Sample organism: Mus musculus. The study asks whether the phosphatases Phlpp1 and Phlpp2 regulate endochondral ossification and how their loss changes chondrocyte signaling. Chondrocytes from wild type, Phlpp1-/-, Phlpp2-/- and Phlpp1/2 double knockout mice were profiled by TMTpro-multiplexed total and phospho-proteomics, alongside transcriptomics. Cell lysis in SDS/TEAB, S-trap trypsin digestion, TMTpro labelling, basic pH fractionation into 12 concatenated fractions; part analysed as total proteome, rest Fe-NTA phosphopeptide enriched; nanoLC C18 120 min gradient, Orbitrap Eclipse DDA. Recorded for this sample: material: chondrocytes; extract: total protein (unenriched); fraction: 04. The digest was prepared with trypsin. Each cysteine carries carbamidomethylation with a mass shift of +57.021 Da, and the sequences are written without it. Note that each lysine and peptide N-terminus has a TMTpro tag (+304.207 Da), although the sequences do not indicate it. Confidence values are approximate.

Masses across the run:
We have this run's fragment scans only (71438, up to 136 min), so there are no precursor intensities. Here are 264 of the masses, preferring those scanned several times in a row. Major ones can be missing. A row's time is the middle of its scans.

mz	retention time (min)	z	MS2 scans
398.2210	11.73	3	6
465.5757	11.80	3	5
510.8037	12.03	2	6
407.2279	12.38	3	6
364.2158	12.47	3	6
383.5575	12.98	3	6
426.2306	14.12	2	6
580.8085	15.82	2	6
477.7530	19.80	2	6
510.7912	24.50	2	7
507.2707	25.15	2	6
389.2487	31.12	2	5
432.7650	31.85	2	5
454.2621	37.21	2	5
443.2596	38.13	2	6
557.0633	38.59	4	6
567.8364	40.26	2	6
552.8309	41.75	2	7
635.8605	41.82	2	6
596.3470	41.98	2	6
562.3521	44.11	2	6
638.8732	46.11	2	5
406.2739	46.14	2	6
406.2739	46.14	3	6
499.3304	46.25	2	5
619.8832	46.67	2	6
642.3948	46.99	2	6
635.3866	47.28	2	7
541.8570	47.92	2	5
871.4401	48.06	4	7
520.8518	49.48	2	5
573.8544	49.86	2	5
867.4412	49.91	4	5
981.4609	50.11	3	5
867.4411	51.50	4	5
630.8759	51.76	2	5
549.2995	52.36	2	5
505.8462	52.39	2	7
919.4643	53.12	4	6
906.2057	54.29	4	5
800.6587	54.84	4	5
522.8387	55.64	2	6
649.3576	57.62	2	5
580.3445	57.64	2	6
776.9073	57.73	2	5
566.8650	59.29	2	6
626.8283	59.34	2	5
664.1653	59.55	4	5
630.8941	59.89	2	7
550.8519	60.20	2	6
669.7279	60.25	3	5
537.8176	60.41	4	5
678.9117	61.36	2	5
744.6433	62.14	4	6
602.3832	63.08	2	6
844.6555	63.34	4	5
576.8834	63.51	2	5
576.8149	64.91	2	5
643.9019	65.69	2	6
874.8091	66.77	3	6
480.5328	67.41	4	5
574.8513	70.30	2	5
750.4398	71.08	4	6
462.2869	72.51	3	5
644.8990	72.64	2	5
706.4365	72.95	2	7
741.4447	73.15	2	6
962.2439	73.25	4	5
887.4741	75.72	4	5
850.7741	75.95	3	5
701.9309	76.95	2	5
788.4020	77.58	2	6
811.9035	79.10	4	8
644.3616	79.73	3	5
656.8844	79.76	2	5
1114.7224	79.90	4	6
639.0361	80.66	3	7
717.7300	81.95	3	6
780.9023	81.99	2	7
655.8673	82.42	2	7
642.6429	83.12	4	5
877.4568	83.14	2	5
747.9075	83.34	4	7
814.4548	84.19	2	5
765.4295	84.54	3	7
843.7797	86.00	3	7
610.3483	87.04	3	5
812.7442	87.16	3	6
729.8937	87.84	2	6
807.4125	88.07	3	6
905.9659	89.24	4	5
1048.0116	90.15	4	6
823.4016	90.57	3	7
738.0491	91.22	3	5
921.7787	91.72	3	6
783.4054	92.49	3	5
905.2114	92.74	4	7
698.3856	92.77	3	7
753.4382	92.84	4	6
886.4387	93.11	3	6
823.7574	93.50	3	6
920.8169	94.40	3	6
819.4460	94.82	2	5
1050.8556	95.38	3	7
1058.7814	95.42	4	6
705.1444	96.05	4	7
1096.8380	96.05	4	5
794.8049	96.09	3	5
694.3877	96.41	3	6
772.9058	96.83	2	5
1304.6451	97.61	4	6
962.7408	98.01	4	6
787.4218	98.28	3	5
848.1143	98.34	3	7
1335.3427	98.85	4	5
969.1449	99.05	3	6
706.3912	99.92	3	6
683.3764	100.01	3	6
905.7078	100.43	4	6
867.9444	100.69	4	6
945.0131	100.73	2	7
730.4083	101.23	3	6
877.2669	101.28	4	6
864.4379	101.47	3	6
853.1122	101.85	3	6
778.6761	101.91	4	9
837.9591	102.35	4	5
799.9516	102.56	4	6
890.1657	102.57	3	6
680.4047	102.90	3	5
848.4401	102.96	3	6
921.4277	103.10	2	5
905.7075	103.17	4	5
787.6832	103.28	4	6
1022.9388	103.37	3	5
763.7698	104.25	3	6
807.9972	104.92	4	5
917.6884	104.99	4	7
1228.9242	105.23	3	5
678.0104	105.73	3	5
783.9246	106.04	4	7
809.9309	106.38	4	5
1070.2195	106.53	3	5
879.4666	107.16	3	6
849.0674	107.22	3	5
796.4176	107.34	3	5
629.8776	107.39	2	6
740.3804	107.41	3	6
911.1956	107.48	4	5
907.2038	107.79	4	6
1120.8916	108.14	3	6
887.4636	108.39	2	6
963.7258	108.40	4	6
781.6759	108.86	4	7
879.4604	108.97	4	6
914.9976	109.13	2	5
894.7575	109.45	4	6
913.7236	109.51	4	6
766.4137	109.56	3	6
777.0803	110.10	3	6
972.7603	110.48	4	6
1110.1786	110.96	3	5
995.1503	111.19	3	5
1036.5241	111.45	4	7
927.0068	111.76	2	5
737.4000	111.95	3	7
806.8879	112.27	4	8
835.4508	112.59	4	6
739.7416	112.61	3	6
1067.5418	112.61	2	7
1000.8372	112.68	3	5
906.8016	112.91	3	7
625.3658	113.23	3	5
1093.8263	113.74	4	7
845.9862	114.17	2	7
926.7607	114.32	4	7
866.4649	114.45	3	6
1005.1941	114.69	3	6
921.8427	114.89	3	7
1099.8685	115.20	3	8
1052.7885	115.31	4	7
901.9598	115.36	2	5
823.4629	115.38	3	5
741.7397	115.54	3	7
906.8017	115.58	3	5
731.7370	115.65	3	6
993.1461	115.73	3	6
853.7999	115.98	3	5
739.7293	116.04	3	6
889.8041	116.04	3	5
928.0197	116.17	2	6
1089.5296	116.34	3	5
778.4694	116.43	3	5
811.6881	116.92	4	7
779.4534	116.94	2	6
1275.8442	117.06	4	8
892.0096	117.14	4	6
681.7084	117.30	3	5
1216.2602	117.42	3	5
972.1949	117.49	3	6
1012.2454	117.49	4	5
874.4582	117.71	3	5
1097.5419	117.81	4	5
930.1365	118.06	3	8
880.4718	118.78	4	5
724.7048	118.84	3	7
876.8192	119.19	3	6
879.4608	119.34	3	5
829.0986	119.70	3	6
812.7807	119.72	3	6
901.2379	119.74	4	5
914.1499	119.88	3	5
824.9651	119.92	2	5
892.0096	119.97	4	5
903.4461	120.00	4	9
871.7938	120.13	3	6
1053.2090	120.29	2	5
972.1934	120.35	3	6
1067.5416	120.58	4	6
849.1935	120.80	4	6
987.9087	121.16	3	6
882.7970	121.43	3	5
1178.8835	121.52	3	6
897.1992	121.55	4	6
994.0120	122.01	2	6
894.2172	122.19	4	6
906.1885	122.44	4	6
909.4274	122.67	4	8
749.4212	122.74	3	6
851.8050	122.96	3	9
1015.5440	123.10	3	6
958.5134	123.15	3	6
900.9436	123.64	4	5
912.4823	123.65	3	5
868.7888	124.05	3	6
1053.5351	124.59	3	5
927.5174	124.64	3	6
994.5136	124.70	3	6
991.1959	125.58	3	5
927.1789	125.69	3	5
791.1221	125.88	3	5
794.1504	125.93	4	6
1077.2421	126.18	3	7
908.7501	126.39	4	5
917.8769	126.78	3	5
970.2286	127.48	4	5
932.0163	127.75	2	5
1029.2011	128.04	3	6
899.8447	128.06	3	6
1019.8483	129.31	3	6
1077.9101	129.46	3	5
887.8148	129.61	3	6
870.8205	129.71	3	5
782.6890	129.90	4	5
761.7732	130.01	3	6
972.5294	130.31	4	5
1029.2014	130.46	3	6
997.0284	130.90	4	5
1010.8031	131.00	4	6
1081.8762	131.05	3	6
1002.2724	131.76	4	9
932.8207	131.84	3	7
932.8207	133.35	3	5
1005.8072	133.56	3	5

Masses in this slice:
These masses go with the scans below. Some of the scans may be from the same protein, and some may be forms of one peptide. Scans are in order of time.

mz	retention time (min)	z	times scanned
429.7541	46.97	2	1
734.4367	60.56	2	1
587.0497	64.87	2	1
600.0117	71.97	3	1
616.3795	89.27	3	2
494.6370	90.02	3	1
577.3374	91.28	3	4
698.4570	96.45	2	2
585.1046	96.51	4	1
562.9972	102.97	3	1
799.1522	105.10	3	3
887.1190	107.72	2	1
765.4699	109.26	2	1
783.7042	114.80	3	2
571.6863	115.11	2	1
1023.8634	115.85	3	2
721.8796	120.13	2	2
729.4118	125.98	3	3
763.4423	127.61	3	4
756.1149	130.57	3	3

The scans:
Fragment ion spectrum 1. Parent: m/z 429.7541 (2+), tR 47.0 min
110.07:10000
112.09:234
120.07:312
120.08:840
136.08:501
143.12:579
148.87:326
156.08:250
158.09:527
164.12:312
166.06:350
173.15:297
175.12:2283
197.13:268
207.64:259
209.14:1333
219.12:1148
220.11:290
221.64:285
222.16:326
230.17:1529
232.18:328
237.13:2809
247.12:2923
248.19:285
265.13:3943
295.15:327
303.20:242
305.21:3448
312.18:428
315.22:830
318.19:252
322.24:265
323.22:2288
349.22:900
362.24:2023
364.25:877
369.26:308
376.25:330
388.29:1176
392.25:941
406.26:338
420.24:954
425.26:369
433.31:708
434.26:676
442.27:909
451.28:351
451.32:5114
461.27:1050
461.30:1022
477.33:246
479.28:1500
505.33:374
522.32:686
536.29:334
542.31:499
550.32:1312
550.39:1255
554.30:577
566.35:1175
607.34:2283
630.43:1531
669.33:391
Ions assigned: no assignments
Rank 1: no confident match

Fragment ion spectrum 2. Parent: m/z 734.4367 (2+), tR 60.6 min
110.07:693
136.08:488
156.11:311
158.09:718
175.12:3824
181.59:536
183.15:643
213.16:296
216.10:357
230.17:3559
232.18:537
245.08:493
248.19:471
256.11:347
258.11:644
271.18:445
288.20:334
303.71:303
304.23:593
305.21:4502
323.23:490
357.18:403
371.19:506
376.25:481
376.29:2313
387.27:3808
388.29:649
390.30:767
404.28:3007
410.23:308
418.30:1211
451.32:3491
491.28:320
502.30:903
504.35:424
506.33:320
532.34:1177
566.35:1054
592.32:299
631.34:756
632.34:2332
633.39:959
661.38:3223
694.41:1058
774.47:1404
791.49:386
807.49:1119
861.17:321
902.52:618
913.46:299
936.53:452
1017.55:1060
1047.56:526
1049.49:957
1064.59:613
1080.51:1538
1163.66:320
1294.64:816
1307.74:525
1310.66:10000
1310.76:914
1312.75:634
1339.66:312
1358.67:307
Ions assigned:
- y1, 451.32
- y2, 566.35
- y3, 694.41
- y4, 807.49
- y5, 936.53
- y6, 1064.59
- b1, 404.28
- b2, 532.34
- b3, 661.38
- b4, 774.47
- b5, 902.52
- b6, 1017.55
- y6-NH3, 1047.56
- a1, 376.29
- a2, 504.35
- a3, 633.39
- internal LQD, 357.18
- internal QEL, 371.19
- intact tag, 305.21
Rank 1: VQELQDK [high, 99%]

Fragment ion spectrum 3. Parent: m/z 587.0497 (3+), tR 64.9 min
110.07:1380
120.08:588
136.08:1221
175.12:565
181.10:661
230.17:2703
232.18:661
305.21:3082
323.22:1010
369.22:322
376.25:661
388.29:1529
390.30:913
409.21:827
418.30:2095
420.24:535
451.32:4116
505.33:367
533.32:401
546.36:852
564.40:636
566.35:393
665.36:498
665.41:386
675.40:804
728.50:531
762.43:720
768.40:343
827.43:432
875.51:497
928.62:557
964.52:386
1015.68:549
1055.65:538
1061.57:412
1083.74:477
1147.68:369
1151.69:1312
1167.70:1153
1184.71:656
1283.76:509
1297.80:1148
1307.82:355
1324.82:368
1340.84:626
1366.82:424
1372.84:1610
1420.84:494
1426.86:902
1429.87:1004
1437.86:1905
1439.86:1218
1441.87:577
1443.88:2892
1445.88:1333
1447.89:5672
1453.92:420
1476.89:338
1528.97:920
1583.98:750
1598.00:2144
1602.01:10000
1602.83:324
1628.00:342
Ions assigned:
- y1, 451.32
- y4, 1083.74
- y6, 1340.84
- b1, 418.30
- b2, 546.36
- b3, 675.40
- b4, 762.43
- b5, 875.51
- b6, 1307.82
- a1, 390.30
- intact tag, 305.21
Rank 1: LQESLKK via the M+1 peak [high, 98%]

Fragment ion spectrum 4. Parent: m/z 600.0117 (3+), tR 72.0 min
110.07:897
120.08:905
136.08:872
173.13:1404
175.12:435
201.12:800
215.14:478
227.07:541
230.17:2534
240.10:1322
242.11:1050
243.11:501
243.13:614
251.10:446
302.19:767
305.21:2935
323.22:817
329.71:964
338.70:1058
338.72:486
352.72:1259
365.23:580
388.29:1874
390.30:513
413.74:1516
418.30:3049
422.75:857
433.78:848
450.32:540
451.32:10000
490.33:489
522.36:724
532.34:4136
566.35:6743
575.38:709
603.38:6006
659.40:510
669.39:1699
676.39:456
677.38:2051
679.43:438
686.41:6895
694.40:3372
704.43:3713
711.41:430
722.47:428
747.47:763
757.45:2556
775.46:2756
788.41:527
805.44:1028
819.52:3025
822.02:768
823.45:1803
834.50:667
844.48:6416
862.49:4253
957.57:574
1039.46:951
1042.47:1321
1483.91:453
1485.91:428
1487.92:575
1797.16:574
Ions assigned:
- y1, 451.32
- y2, 566.35
- y3, 694.40
- y4, 823.45
- b1, 418.30
- b2, 532.34
- b3, 603.38
- b4, 704.43
- b5, 775.46
- b6, 862.49
- y3-H2O, 676.39
- y3-NH3, 677.38
- y3-H2O++, 338.70
- y4-H2O, 805.44
- b4-H2O, 686.41
- b5-H2O, 757.45
- b6-H2O, 844.48
- b7-H2O, 957.57
- a1, 390.30
- a3, 575.38
- a5, 747.47
- a6, 834.50
- internal SL-CO, 173.13
- internal SL, 201.12
- internal LE-CO, 215.14
- internal LE, 243.13
- intact tag, 305.21
Rank 1: LNATASLEQDK [high, 99%]

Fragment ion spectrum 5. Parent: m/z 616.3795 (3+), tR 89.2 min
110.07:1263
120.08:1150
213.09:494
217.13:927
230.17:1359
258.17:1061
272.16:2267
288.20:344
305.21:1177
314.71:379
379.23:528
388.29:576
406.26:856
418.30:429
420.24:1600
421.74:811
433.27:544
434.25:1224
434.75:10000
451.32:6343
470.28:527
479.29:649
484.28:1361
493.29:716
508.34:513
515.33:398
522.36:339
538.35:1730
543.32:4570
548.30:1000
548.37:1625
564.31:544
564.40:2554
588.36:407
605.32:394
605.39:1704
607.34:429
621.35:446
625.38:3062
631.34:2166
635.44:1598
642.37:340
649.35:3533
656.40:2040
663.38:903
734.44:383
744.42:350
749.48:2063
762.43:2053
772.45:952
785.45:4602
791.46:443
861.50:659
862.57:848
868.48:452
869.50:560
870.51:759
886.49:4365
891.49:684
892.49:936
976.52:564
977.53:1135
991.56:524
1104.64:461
Ions assigned:
- y1, 451.32
- y2, 564.40
- y3, 635.44
- y4, 749.48
- y5, 862.57
- b1, 406.26
- b2, 543.32
- b2++, 272.16
- b3, 656.40
- b4, 785.45
- b5, 886.49
- b6++, 493.29
- b9++, 642.37
- b5-H2O, 868.48
- b5-H2O++, 434.75
- b6-H2O++, 484.28
- a2, 515.33
- Imm-H, 110.07
- intact tag, 305.21
Rank 1: THIETVINALK [high, 99%]
Likely interfering peptide: DQTIVDPFSSK/3 at m/z 615.68, with y2 538.35, b2 548.30, y3 625.38, b3 649.35, b4 762.43, y4 772.45, b5 861.50, y5 869.50, b6 976.52

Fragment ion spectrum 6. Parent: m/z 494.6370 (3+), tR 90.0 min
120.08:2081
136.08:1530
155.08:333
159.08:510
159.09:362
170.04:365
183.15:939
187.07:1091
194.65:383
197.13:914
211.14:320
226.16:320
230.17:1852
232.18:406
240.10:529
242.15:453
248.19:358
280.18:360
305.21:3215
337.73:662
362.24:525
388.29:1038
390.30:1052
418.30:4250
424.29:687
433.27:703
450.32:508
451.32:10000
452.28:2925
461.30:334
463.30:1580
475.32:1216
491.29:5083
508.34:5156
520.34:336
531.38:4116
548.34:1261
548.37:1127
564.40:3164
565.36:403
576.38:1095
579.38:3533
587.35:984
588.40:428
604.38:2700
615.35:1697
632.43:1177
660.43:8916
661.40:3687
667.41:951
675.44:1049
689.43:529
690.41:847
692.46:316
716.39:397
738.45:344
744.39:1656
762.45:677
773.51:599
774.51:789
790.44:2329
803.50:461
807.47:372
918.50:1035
Ions assigned:
- y1, 451.32
- y1++, 226.16
- y2, 564.40
- y3, 692.46
- b1, 491.29
- b2, 604.38
- b3, 661.40
- b4, 790.44
- b5, 918.50
- y3-NH3, 675.44
- y4-H2O, 803.50
- a1, 463.30
- a2, 576.38
- a4, 762.45
- Imm-W, 159.09
- intact tag, 305.21
Rank 1: WLGEQLK [high, 99%]

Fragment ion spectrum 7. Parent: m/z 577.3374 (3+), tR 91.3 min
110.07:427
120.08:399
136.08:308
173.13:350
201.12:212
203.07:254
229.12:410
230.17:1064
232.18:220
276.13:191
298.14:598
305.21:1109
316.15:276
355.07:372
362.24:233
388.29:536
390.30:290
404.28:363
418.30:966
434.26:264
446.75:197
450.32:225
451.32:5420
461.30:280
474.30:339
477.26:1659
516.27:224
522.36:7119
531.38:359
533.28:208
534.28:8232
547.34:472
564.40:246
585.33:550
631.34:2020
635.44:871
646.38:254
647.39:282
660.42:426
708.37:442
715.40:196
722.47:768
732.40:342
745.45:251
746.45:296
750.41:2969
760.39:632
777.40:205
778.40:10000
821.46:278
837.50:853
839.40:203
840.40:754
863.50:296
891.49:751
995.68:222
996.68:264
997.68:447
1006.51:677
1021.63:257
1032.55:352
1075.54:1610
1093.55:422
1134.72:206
Ions assigned:
- y1, 451.32
- y2, 522.36
- y3, 635.44
- y4, 722.47
- y5, 837.50
- b1, 362.24
- b2, 477.26
- b3, 534.28
- b4, 631.34
- b5, 778.40
- b6, 891.49
- b7, 1006.51
- b8, 1093.55
- b3-H2O, 516.27
- b5-H2O, 760.39
- b8-H2O, 1075.54
- a5, 750.41
- a6, 863.50
- internal SL-CO, 173.13
- internal SL, 201.12
- internal DS, 203.07
- internal ID, 229.12
- internal IDS-H2O, 298.14
- internal IDS, 316.15
- Imm-F, 120.08
- intact tag, 305.21
Rank 1: GDGPFIDSLAK via the M+2 peak [fairly high, 90%]

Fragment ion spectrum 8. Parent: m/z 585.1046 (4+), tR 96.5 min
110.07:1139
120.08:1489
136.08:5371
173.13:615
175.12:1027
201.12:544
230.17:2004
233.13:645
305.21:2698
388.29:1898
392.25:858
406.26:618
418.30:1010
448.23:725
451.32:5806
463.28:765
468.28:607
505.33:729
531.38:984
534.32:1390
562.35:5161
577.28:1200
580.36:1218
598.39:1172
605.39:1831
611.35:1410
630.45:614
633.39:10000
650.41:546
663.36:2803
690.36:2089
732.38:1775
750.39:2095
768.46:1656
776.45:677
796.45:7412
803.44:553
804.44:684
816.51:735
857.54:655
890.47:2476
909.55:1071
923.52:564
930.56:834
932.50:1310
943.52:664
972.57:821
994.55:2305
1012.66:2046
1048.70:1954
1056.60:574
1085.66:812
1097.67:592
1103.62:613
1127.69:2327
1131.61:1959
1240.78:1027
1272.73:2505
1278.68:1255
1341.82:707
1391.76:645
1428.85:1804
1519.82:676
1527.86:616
Ions assigned:
- y1, 451.32
- y2, 580.36
- y3, 1012.66
- y4, 1127.69
- y5, 1240.78
- y6, 1341.82
- y7, 1428.85
- b1, 392.25
- b2, 505.33
- b3, 562.35
- b4, 633.39
- b5, 796.45
- a4, 605.39
- a5, 768.46
- internal IS-CO, 173.13
- internal IS, 201.12
- Imm-Y, 136.08
- intact tag, 305.21
Rank 1: SLGAYISTLDKEK [fairly high, 90%]

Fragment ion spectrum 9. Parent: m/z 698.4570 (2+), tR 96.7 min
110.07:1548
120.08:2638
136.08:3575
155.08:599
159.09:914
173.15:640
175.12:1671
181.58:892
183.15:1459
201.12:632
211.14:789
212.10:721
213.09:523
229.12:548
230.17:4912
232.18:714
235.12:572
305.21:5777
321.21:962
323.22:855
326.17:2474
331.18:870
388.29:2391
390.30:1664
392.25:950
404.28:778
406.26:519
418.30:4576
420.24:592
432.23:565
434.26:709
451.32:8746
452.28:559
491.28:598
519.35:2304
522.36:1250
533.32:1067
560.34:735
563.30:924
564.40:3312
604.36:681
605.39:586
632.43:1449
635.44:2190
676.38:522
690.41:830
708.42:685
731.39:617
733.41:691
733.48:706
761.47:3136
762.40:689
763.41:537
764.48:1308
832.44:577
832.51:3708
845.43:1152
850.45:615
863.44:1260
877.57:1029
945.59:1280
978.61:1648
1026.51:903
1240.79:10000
Ions assigned:
- y1, 451.32
- y2, 564.40
- y3, 635.44
- y4, 764.48
- y5, 877.57
- y6, 978.61
- b1, 418.30
- b2, 519.35
- b3, 632.43
- b4, 761.47
- b5, 832.51
- b6, 945.59
- a1, 390.30
- a4, 733.48
- intact tag, 305.21
Rank 1: LTLEALK [high, 99%]

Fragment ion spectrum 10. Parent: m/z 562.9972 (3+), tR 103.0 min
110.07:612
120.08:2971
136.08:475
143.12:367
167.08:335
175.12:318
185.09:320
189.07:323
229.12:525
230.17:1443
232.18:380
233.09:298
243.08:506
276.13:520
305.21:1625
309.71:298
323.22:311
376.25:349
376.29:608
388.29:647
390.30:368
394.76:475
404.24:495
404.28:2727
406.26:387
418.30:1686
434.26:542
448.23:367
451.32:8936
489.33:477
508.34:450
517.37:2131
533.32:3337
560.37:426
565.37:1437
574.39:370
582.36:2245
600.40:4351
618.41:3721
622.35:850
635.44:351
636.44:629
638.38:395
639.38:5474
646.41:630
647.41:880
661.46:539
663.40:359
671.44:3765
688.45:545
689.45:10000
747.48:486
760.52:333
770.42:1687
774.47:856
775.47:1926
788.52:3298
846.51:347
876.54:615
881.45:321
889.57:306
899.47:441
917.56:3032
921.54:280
Ions assigned:
- y1, 451.32
- y2, 582.36
- y3, 639.38
- y4, 770.42
- y5, 899.47
- b1, 404.28
- b2, 517.37
- b3, 618.41
- b4, 689.45
- b5, 788.52
- b6, 917.56
- y3-NH3, 622.35
- y5-H2O, 881.45
- b3-H2O, 600.40
- b4-H2O, 671.44
- a1, 376.29
- a4, 661.46
- a5, 760.52
- a6, 889.57
- internal MG, 189.07
- internal VE, 229.12
- intact tag, 305.21
Rank 1: VLTAVEMGMK [high, 99%]

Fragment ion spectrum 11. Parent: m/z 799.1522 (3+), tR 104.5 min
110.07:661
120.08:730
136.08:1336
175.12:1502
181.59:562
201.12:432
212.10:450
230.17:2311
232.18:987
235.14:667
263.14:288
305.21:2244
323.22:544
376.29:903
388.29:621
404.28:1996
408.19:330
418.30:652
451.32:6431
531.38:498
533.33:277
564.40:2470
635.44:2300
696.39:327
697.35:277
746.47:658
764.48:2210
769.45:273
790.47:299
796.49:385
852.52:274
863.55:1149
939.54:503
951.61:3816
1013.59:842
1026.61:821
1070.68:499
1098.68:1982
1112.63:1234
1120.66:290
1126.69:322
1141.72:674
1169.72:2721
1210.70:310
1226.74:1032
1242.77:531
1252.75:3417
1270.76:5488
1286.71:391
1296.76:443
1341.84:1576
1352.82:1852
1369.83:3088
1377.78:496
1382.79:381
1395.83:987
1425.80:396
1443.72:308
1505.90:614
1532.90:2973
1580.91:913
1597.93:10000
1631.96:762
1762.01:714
Ions assigned:
- y1, 451.32
- y2, 564.40
- y3, 635.44
- y4, 764.48
- y5, 863.55
- y6, 1026.61
- y8, 1226.74
- b1, 404.28
- b3, 951.61
- b4, 1098.68
- b5, 1169.72
- b6, 1270.76
- b7, 1369.83
- b8, 1532.90
- b9, 1631.96
- y4-H2O, 746.47
- b6-H2O, 1252.75
- a1, 376.29
- a4, 1070.68
- a5, 1141.72
- a6, 1242.77
- a7, 1341.84
- internal TV, 201.12
- internal VY-CO, 235.14
- internal VY, 263.14
- Imm-F, 120.08
- Imm-Y, 136.08
- intact tag, 305.21
Rank 1: VKDFATVYVEAIK [high, 99%]

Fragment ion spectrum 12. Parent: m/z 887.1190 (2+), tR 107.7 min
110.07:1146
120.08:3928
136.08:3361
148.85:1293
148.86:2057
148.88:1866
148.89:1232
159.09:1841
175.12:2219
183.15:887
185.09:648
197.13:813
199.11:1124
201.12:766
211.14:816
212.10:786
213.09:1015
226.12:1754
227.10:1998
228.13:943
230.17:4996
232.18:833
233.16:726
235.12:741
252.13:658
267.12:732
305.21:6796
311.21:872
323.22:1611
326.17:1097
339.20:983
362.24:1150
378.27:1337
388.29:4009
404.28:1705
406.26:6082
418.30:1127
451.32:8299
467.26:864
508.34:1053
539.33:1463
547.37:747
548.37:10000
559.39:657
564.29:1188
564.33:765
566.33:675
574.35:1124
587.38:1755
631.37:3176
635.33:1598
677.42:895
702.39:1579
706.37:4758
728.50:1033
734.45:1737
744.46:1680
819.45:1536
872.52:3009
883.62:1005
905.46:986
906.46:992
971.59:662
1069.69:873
Ions assigned: no assignments
Rank 1: unidentified

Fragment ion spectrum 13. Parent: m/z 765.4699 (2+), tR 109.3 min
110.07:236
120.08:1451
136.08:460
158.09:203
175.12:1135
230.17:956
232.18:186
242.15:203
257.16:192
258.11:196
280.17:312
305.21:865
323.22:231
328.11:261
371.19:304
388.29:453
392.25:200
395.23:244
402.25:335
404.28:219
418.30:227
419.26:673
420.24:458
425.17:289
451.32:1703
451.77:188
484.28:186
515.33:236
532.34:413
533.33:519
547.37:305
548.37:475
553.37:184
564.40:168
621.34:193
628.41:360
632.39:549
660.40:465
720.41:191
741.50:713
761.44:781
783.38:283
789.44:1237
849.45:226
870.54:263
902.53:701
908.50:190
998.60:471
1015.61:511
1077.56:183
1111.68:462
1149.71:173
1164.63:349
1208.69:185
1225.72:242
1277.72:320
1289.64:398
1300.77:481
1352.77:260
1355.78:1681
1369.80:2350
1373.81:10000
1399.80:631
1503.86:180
Ions assigned:
- y1, 175.12
- y4, 402.25
- y5, 515.33
- y6, 628.41
- y7, 741.50
- y8, 870.54
- y9, 998.60
- y10, 1111.68
- b1, 419.26
- b2, 532.34
- b3, 660.40
- b4, 789.44
- b5, 902.53
- b6, 1015.61
- y1-NH3, 158.09
- y2-NH3, 257.16
- internal IGA, 242.15
- internal LQE, 371.19
- internal LQEI, 484.28
- intact tag, 305.21
Rank 1: NLQEILIGAVR [high, 99%]

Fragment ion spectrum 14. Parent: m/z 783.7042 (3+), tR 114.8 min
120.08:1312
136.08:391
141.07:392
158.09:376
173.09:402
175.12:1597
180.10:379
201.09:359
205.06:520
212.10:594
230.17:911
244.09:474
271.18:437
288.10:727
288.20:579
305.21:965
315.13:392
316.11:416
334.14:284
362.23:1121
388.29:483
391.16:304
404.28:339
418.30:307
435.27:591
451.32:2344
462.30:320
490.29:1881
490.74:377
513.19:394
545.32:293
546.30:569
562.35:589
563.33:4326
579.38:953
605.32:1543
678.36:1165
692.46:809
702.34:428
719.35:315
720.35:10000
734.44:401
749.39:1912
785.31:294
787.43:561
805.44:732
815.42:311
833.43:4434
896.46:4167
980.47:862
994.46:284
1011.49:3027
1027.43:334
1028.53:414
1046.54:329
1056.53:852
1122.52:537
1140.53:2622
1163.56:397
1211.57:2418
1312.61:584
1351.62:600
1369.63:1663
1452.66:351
Ions assigned:
- y1, 175.12
- y2, 288.20
- y3, 435.27
- y4, 563.33
- y5, 678.36
- y6, 749.39
- y7, 896.46
- y8, 1011.49
- y9, 1140.53
- y10, 1211.57
- y11, 1312.61
- y12, 1369.63
- b1, 362.23
- b2, 490.29
- b3, 605.32
- b4, 720.35
- b5, 833.43
- b6, 980.47
- y1-NH3, 158.09
- y2-NH3, 271.18
- y4-H2O, 545.32
- y4-NH3, 546.30
- y8-NH3, 994.46
- y9-H2O, 1122.52
- y12-H2O, 1351.62
- y13-CH4SO, 1452.66
- b4-H2O, 702.34
- b5-H2O, 815.42
- a2, 462.30
- a5, 805.44
- internal TA, 173.09
- internal AE, 201.09
- internal M[Oxidation]G, 205.06
- internal QN[Deamidated], 244.09
- internal ADQ, 315.13
- internal AED, 316.11
- internal DFA, 334.14
- internal DQF, 391.16
- Imm-F, 120.08
- intact tag, 305.21
Rank 1: GQN[Deamidated]DLM[Oxidation]GTAEDFADQFLR [high, 99%]

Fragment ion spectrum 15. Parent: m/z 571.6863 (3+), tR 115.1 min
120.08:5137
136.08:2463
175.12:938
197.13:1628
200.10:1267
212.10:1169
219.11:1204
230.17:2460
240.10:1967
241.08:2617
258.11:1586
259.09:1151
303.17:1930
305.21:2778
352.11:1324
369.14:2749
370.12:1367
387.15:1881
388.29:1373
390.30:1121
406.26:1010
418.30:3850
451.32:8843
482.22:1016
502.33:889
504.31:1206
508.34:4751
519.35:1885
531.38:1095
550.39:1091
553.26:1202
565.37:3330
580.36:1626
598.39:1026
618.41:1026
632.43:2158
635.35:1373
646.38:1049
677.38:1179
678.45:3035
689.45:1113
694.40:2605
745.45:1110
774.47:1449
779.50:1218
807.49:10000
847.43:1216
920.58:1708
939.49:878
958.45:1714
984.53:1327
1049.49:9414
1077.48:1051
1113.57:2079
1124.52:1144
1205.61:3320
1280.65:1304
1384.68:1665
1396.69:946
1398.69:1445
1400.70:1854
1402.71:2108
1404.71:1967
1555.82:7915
Ions assigned:
- y1, 451.32
- y2, 580.36
- y3, 694.40
- b1, 418.30
- b2, 565.37
- b3, 678.45
- b4, 807.49
- b5, 920.58
- y3-NH3, 677.38
- a1, 390.30
- a4, 779.50
- Imm-F, 120.08
- intact tag, 305.21
Rank 1: LFLEIVNEK [high, 99%]

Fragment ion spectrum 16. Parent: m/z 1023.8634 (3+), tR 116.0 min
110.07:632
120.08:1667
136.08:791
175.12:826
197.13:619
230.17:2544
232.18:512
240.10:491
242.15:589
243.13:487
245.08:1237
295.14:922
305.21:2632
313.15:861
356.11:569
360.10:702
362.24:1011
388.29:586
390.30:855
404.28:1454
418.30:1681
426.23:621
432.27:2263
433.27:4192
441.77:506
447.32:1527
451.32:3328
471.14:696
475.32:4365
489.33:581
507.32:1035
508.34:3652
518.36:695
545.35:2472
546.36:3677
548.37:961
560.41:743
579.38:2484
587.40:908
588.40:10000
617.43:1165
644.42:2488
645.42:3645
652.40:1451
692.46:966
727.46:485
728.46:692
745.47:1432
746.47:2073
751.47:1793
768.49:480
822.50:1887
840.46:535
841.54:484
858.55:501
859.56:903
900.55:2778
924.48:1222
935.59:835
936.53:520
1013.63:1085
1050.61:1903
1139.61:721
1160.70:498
Ions assigned:
- y1, 451.32
- y2, 508.34
- y3, 579.38
- y4, 692.46
- y6, 936.53
- b1, 362.24
- b2, 475.32
- b3, 588.40
- b6, 900.55
- b7, 1013.63
- b8, 1160.70
- b5-H2O, 768.49
- a2, 447.32
- a3, 560.41
- internal LAG, 242.15
- internal PTN-H2O, 295.14
- internal PTN, 313.15
- internal DED, 360.10
- internal IPTN, 426.23
- Imm-F, 120.08
- intact tag, 305.21
Rank 1: GIIPTNLFLQDEDEDEDELAGK [high, 99%]

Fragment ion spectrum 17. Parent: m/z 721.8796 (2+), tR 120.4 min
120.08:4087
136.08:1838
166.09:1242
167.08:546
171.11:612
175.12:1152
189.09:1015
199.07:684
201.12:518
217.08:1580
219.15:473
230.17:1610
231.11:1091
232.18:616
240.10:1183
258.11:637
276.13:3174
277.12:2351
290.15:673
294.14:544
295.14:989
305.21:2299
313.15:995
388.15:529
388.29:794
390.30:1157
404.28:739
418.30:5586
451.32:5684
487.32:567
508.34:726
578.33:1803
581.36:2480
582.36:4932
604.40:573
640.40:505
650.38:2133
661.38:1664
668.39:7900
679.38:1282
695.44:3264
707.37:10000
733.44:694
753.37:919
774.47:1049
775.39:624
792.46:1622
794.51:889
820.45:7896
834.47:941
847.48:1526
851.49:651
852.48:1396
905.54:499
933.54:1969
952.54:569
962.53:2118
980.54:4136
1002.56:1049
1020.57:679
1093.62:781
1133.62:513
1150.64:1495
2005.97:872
Ions assigned:
- y1, 166.09
- y2, 294.14
- b1, 418.30
- b2, 578.33
- b3, 707.37
- b4, 820.45
- b5, 933.54
- b6, 1020.57
- y2-H2O, 276.13
- y2-NH3, 277.12
- b6-H2O, 1002.56
- a1, 390.30
- a3, 679.38
- a4, 792.46
- Imm-F, 120.08
- intact tag, 305.21
Rank 1: LCELLSEQF [high, 99%]
Likely interfering peptide: LYSPSQIGAFVLMK/3 at m/z 721.42, with y1 451.32, b2 581.36, y2 582.36, b3 668.39, y3 695.44, y4 794.51, b5 852.48, b6 980.54, b7 1093.62, b8 1150.64

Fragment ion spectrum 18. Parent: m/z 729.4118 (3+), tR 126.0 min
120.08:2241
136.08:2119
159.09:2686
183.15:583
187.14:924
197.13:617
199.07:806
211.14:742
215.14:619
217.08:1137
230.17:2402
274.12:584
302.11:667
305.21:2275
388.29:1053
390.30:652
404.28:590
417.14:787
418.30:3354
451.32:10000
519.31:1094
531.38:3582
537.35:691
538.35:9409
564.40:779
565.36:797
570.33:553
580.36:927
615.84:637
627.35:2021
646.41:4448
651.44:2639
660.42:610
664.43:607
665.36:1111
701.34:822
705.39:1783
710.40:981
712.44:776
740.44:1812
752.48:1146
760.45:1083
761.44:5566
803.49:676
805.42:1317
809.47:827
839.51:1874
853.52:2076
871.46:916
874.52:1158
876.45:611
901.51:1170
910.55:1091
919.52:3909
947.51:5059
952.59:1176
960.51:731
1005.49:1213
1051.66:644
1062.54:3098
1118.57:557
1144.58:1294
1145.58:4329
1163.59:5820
Ions assigned:
- y1, 451.32
- y2, 538.35
- y3, 651.44
- y4, 752.48
- y5, 839.51
- y6, 910.55
- b1, 418.30
- b2, 531.38
- b3, 646.41
- b4, 761.44
- b5, 947.51
- b6, 1062.54
- b7, 1163.59
- y13-NH3++, 876.45
- b7-H2O, 1145.58
- a1, 390.30
- a5, 919.52
- internal TL-CO, 187.14
- internal TL-H2O, 197.13
- internal DT-H2O, 199.07
- internal TL, 215.14
- internal DT, 217.08
- internal N[Deamidated]W-CO, 274.12
- internal N[Deamidated]W, 302.11
- internal DN[Deamidated]W, 417.14
- Imm-W, 159.09
- intact tag, 305.21
Rank 1: LLDN[Deamidated]WDTLASTLSK [high, 99%]

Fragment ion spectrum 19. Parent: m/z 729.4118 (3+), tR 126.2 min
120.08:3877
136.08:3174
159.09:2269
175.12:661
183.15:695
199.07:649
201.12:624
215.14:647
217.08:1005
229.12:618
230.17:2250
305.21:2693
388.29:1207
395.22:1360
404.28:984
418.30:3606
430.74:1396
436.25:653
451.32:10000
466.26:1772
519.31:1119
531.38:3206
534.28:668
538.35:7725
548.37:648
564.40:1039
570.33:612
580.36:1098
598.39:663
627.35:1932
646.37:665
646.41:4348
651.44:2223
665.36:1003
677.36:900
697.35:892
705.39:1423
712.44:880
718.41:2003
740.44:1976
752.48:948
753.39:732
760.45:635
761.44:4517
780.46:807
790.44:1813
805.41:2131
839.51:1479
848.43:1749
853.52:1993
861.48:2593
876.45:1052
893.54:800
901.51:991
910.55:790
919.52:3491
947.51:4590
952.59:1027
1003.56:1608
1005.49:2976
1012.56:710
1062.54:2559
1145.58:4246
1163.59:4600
The same precursor as scan 18 and at about the same time. The peaks in common include scan 18's b6, b7, y1, y2, y3, y4, y5 and y6.
Ions assigned:
- y1, 451.32
- y2, 538.35
- y3, 651.44
- y4, 752.48
- y5, 839.51
- y6, 910.55
- b1, 418.30
- b2, 531.38
- b3, 646.41
- b4, 761.44
- b5, 947.51
- b6, 1062.54
- b7, 1163.59
- y13-NH3++, 876.45
- b7-H2O, 1145.58
- a5, 919.52
- internal DT-H2O, 199.07
- internal LS, 201.12
- internal TL, 215.14
- internal DT, 217.08
- internal LD, 229.12
- Imm-W, 159.09
- intact tag, 305.21
Rank 1: LLDN[Deamidated]WDTLASTLSK [high, 99%]

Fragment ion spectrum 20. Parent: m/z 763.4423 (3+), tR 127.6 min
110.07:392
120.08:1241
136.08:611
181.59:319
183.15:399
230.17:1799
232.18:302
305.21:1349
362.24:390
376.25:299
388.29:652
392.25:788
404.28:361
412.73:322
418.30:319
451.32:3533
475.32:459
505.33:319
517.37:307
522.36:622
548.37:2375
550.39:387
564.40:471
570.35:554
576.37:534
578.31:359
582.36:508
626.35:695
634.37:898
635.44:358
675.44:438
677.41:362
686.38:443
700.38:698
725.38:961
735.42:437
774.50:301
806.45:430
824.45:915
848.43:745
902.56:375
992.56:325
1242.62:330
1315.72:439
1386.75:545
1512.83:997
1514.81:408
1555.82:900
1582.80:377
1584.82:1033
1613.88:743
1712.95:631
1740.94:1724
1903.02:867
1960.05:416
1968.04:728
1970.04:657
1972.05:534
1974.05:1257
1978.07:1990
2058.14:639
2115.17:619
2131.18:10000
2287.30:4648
Ions assigned:
- y1, 451.32
- y2, 548.37
- y3, 677.41
- y8, 1315.72
- y9, 1386.75
- y10, 1514.81
- y11, 1613.88
- y12, 1712.95
- b1, 362.24
- b2, 475.32
- b3, 576.37
- b4, 675.44
- b5, 774.50
- b6, 902.56
- b11, 1512.83
- b13, 1740.94
- Imm-F, 120.08
- intact tag, 305.21
Rank 1: GLTVVQAFQELVEPK and a sodium ion in place of a proton (+21.982 Da), position not fixed by the fragments [fairly high, 90%]

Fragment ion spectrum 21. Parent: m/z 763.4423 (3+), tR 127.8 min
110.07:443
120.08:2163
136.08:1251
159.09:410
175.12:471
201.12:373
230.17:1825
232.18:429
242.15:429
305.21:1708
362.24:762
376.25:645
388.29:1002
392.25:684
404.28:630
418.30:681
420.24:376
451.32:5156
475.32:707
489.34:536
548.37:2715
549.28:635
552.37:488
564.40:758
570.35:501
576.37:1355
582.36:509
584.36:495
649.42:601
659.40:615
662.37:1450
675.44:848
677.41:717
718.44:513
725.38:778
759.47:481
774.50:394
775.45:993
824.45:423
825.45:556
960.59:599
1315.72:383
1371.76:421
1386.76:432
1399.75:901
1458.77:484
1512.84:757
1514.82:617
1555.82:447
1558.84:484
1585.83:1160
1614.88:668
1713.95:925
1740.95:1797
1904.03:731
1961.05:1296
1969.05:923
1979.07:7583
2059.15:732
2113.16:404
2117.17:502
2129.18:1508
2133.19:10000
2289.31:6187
The same precursor as scan 20 and at about the same time. The peaks in common include that scan's b11, b13, y1, y2, y3, y8, y9 and y10.
Ions assigned:
- y1, 451.32
- y2, 548.37
- y3, 677.41
- y8, 1315.72
- y9, 1386.76
- y10, 1514.82
- b1, 362.24
- b2, 475.32
- b3, 576.37
- b4, 675.44
- b5, 774.50
- b10, 1399.75
- b11, 1512.84
- b13, 1740.95
- y3-H2O, 659.40
- a10, 1371.76
- Imm-F, 120.08
- intact tag, 305.21
Rank 1: GLTVVQAFQELVEPK and a sodium ion in place of a proton (+21.982 Da), position not fixed by the fragments [fairly high, 90%]

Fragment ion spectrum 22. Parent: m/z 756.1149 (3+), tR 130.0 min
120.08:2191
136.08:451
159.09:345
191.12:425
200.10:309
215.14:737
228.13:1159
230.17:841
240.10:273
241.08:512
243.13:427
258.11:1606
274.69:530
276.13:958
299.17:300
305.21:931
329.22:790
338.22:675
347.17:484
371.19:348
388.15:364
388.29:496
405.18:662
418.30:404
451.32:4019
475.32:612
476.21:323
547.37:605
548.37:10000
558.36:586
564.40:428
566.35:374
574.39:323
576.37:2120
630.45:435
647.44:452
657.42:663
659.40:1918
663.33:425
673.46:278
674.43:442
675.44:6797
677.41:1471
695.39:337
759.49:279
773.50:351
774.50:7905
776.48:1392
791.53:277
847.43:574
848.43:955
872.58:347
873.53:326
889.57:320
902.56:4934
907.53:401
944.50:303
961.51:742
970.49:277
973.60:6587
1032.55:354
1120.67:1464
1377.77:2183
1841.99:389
Relative to scan 20, the neutral mass is about 21.98 Da lighter. The peaks in common include scan 20's b2, b3, b4, b5, b6, y1, y2 and y3.
Ions assigned:
- y1, 451.32
- y2, 548.37
- y2++, 274.69
- y3, 677.41
- y4, 776.48
- y5, 889.57
- b2, 475.32
- b3, 576.37
- b4, 675.44
- b5, 774.50
- b6, 902.56
- b7, 973.60
- b8, 1120.67
- b10, 1377.77
- y3-H2O, 659.40
- b3-H2O, 558.36
- b4-H2O, 657.42
- a4, 647.44
- internal QA, 200.10
- internal LT, 215.14
- internal VQ, 228.13
- internal QE-H2O, 240.10
- internal EL, 243.13
- internal QE, 258.11
- internal FQ, 276.13
- internal VQA, 299.17
- internal QAF, 347.17
- internal QEL, 371.19
- internal FQE, 405.18
- internal AFQE, 476.21
- Imm-F, 120.08
- intact tag, 305.21
Rank 1: GLTVVQAFQELVEPK [high, 98%]

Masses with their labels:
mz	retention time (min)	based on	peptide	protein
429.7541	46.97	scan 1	not assigned	-
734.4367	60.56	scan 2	VQELQDK	APOA1 of Bos taurus, a contaminant
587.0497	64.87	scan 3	LQESLKK via the M+1 peak	Pdxdc1
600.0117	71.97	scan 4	LNATASLEQDK	Wfs1
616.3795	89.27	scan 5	THIETVINALK	Ap2a2
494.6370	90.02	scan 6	WLGEQLK	Pdxdc1
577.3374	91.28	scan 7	GDGPFIDSLAK via the M+2 peak	Arpin
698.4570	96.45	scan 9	LTLEALK	Arpin
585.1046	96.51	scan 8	SLGAYISTLDKEK	Pdxdc1
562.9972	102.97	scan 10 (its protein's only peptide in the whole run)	VLTAVEMGMK	Riok2 (rests on one peptide)
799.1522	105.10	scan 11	VKDFATVYVEAIK	APOA1 of Bos taurus, a contaminant
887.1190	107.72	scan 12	not assigned	-
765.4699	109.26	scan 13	NLQEILIGAVR	Egfr
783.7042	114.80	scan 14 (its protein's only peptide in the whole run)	GQN[Deamidated]DLM[Oxidation]GTAEDFADQFLR	Surf4 (rests on one peptide)
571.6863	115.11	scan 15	LFLEIVNEK	Abhd6
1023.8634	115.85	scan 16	GIIPTNLFLQDEDEDEDELAGK	Wfs1
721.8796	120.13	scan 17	LCELLSEQF	Ap2a2
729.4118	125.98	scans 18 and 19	LLDN[Deamidated]WDTLASTLSK	APOA1 of Bos taurus, a contaminant
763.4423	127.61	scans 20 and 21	GLTVVQAFQELVEPK, carrying a sodium ion in place of a proton (+21.982 Da) at an undetermined site	Fdps
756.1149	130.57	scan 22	GLTVVQAFQELVEPK	Fdps

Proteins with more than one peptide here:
- Scans 2, 11, 18 and 19: 3 peptides of Apolipoprotein A-I (APOA1, P15497, Bos taurus), a common contaminant. These scans cover residues 34-46, 69-82 and 157-163 of its 265 residues.
- Scans 3, 6 and 8: 3 peptides of Pyridoxal-dependent decarboxylase domain-containing protein 1 (Pdxdc1, Q99K01). These scans cover residues 97-109, 367-373 and 431-437 of its 787 residues.
- Scans 4 and 16: 2 peptides of Wolframin (Wfs1, P56695). These scans cover residues 27-37 and 258-279 of its 890 residues.
- Scans 5 and 17: 2 peptides of AP-2 complex subunit alpha-2 (Ap2a2, P17427). These scans cover residues 367-377 and 930-938 of its 938 residues.
- Scans 7 and 9: 2 peptides of Arpin (Arpin, Q9D0A3). These scans cover residues 111-117 and 164-174 of its 226 residues.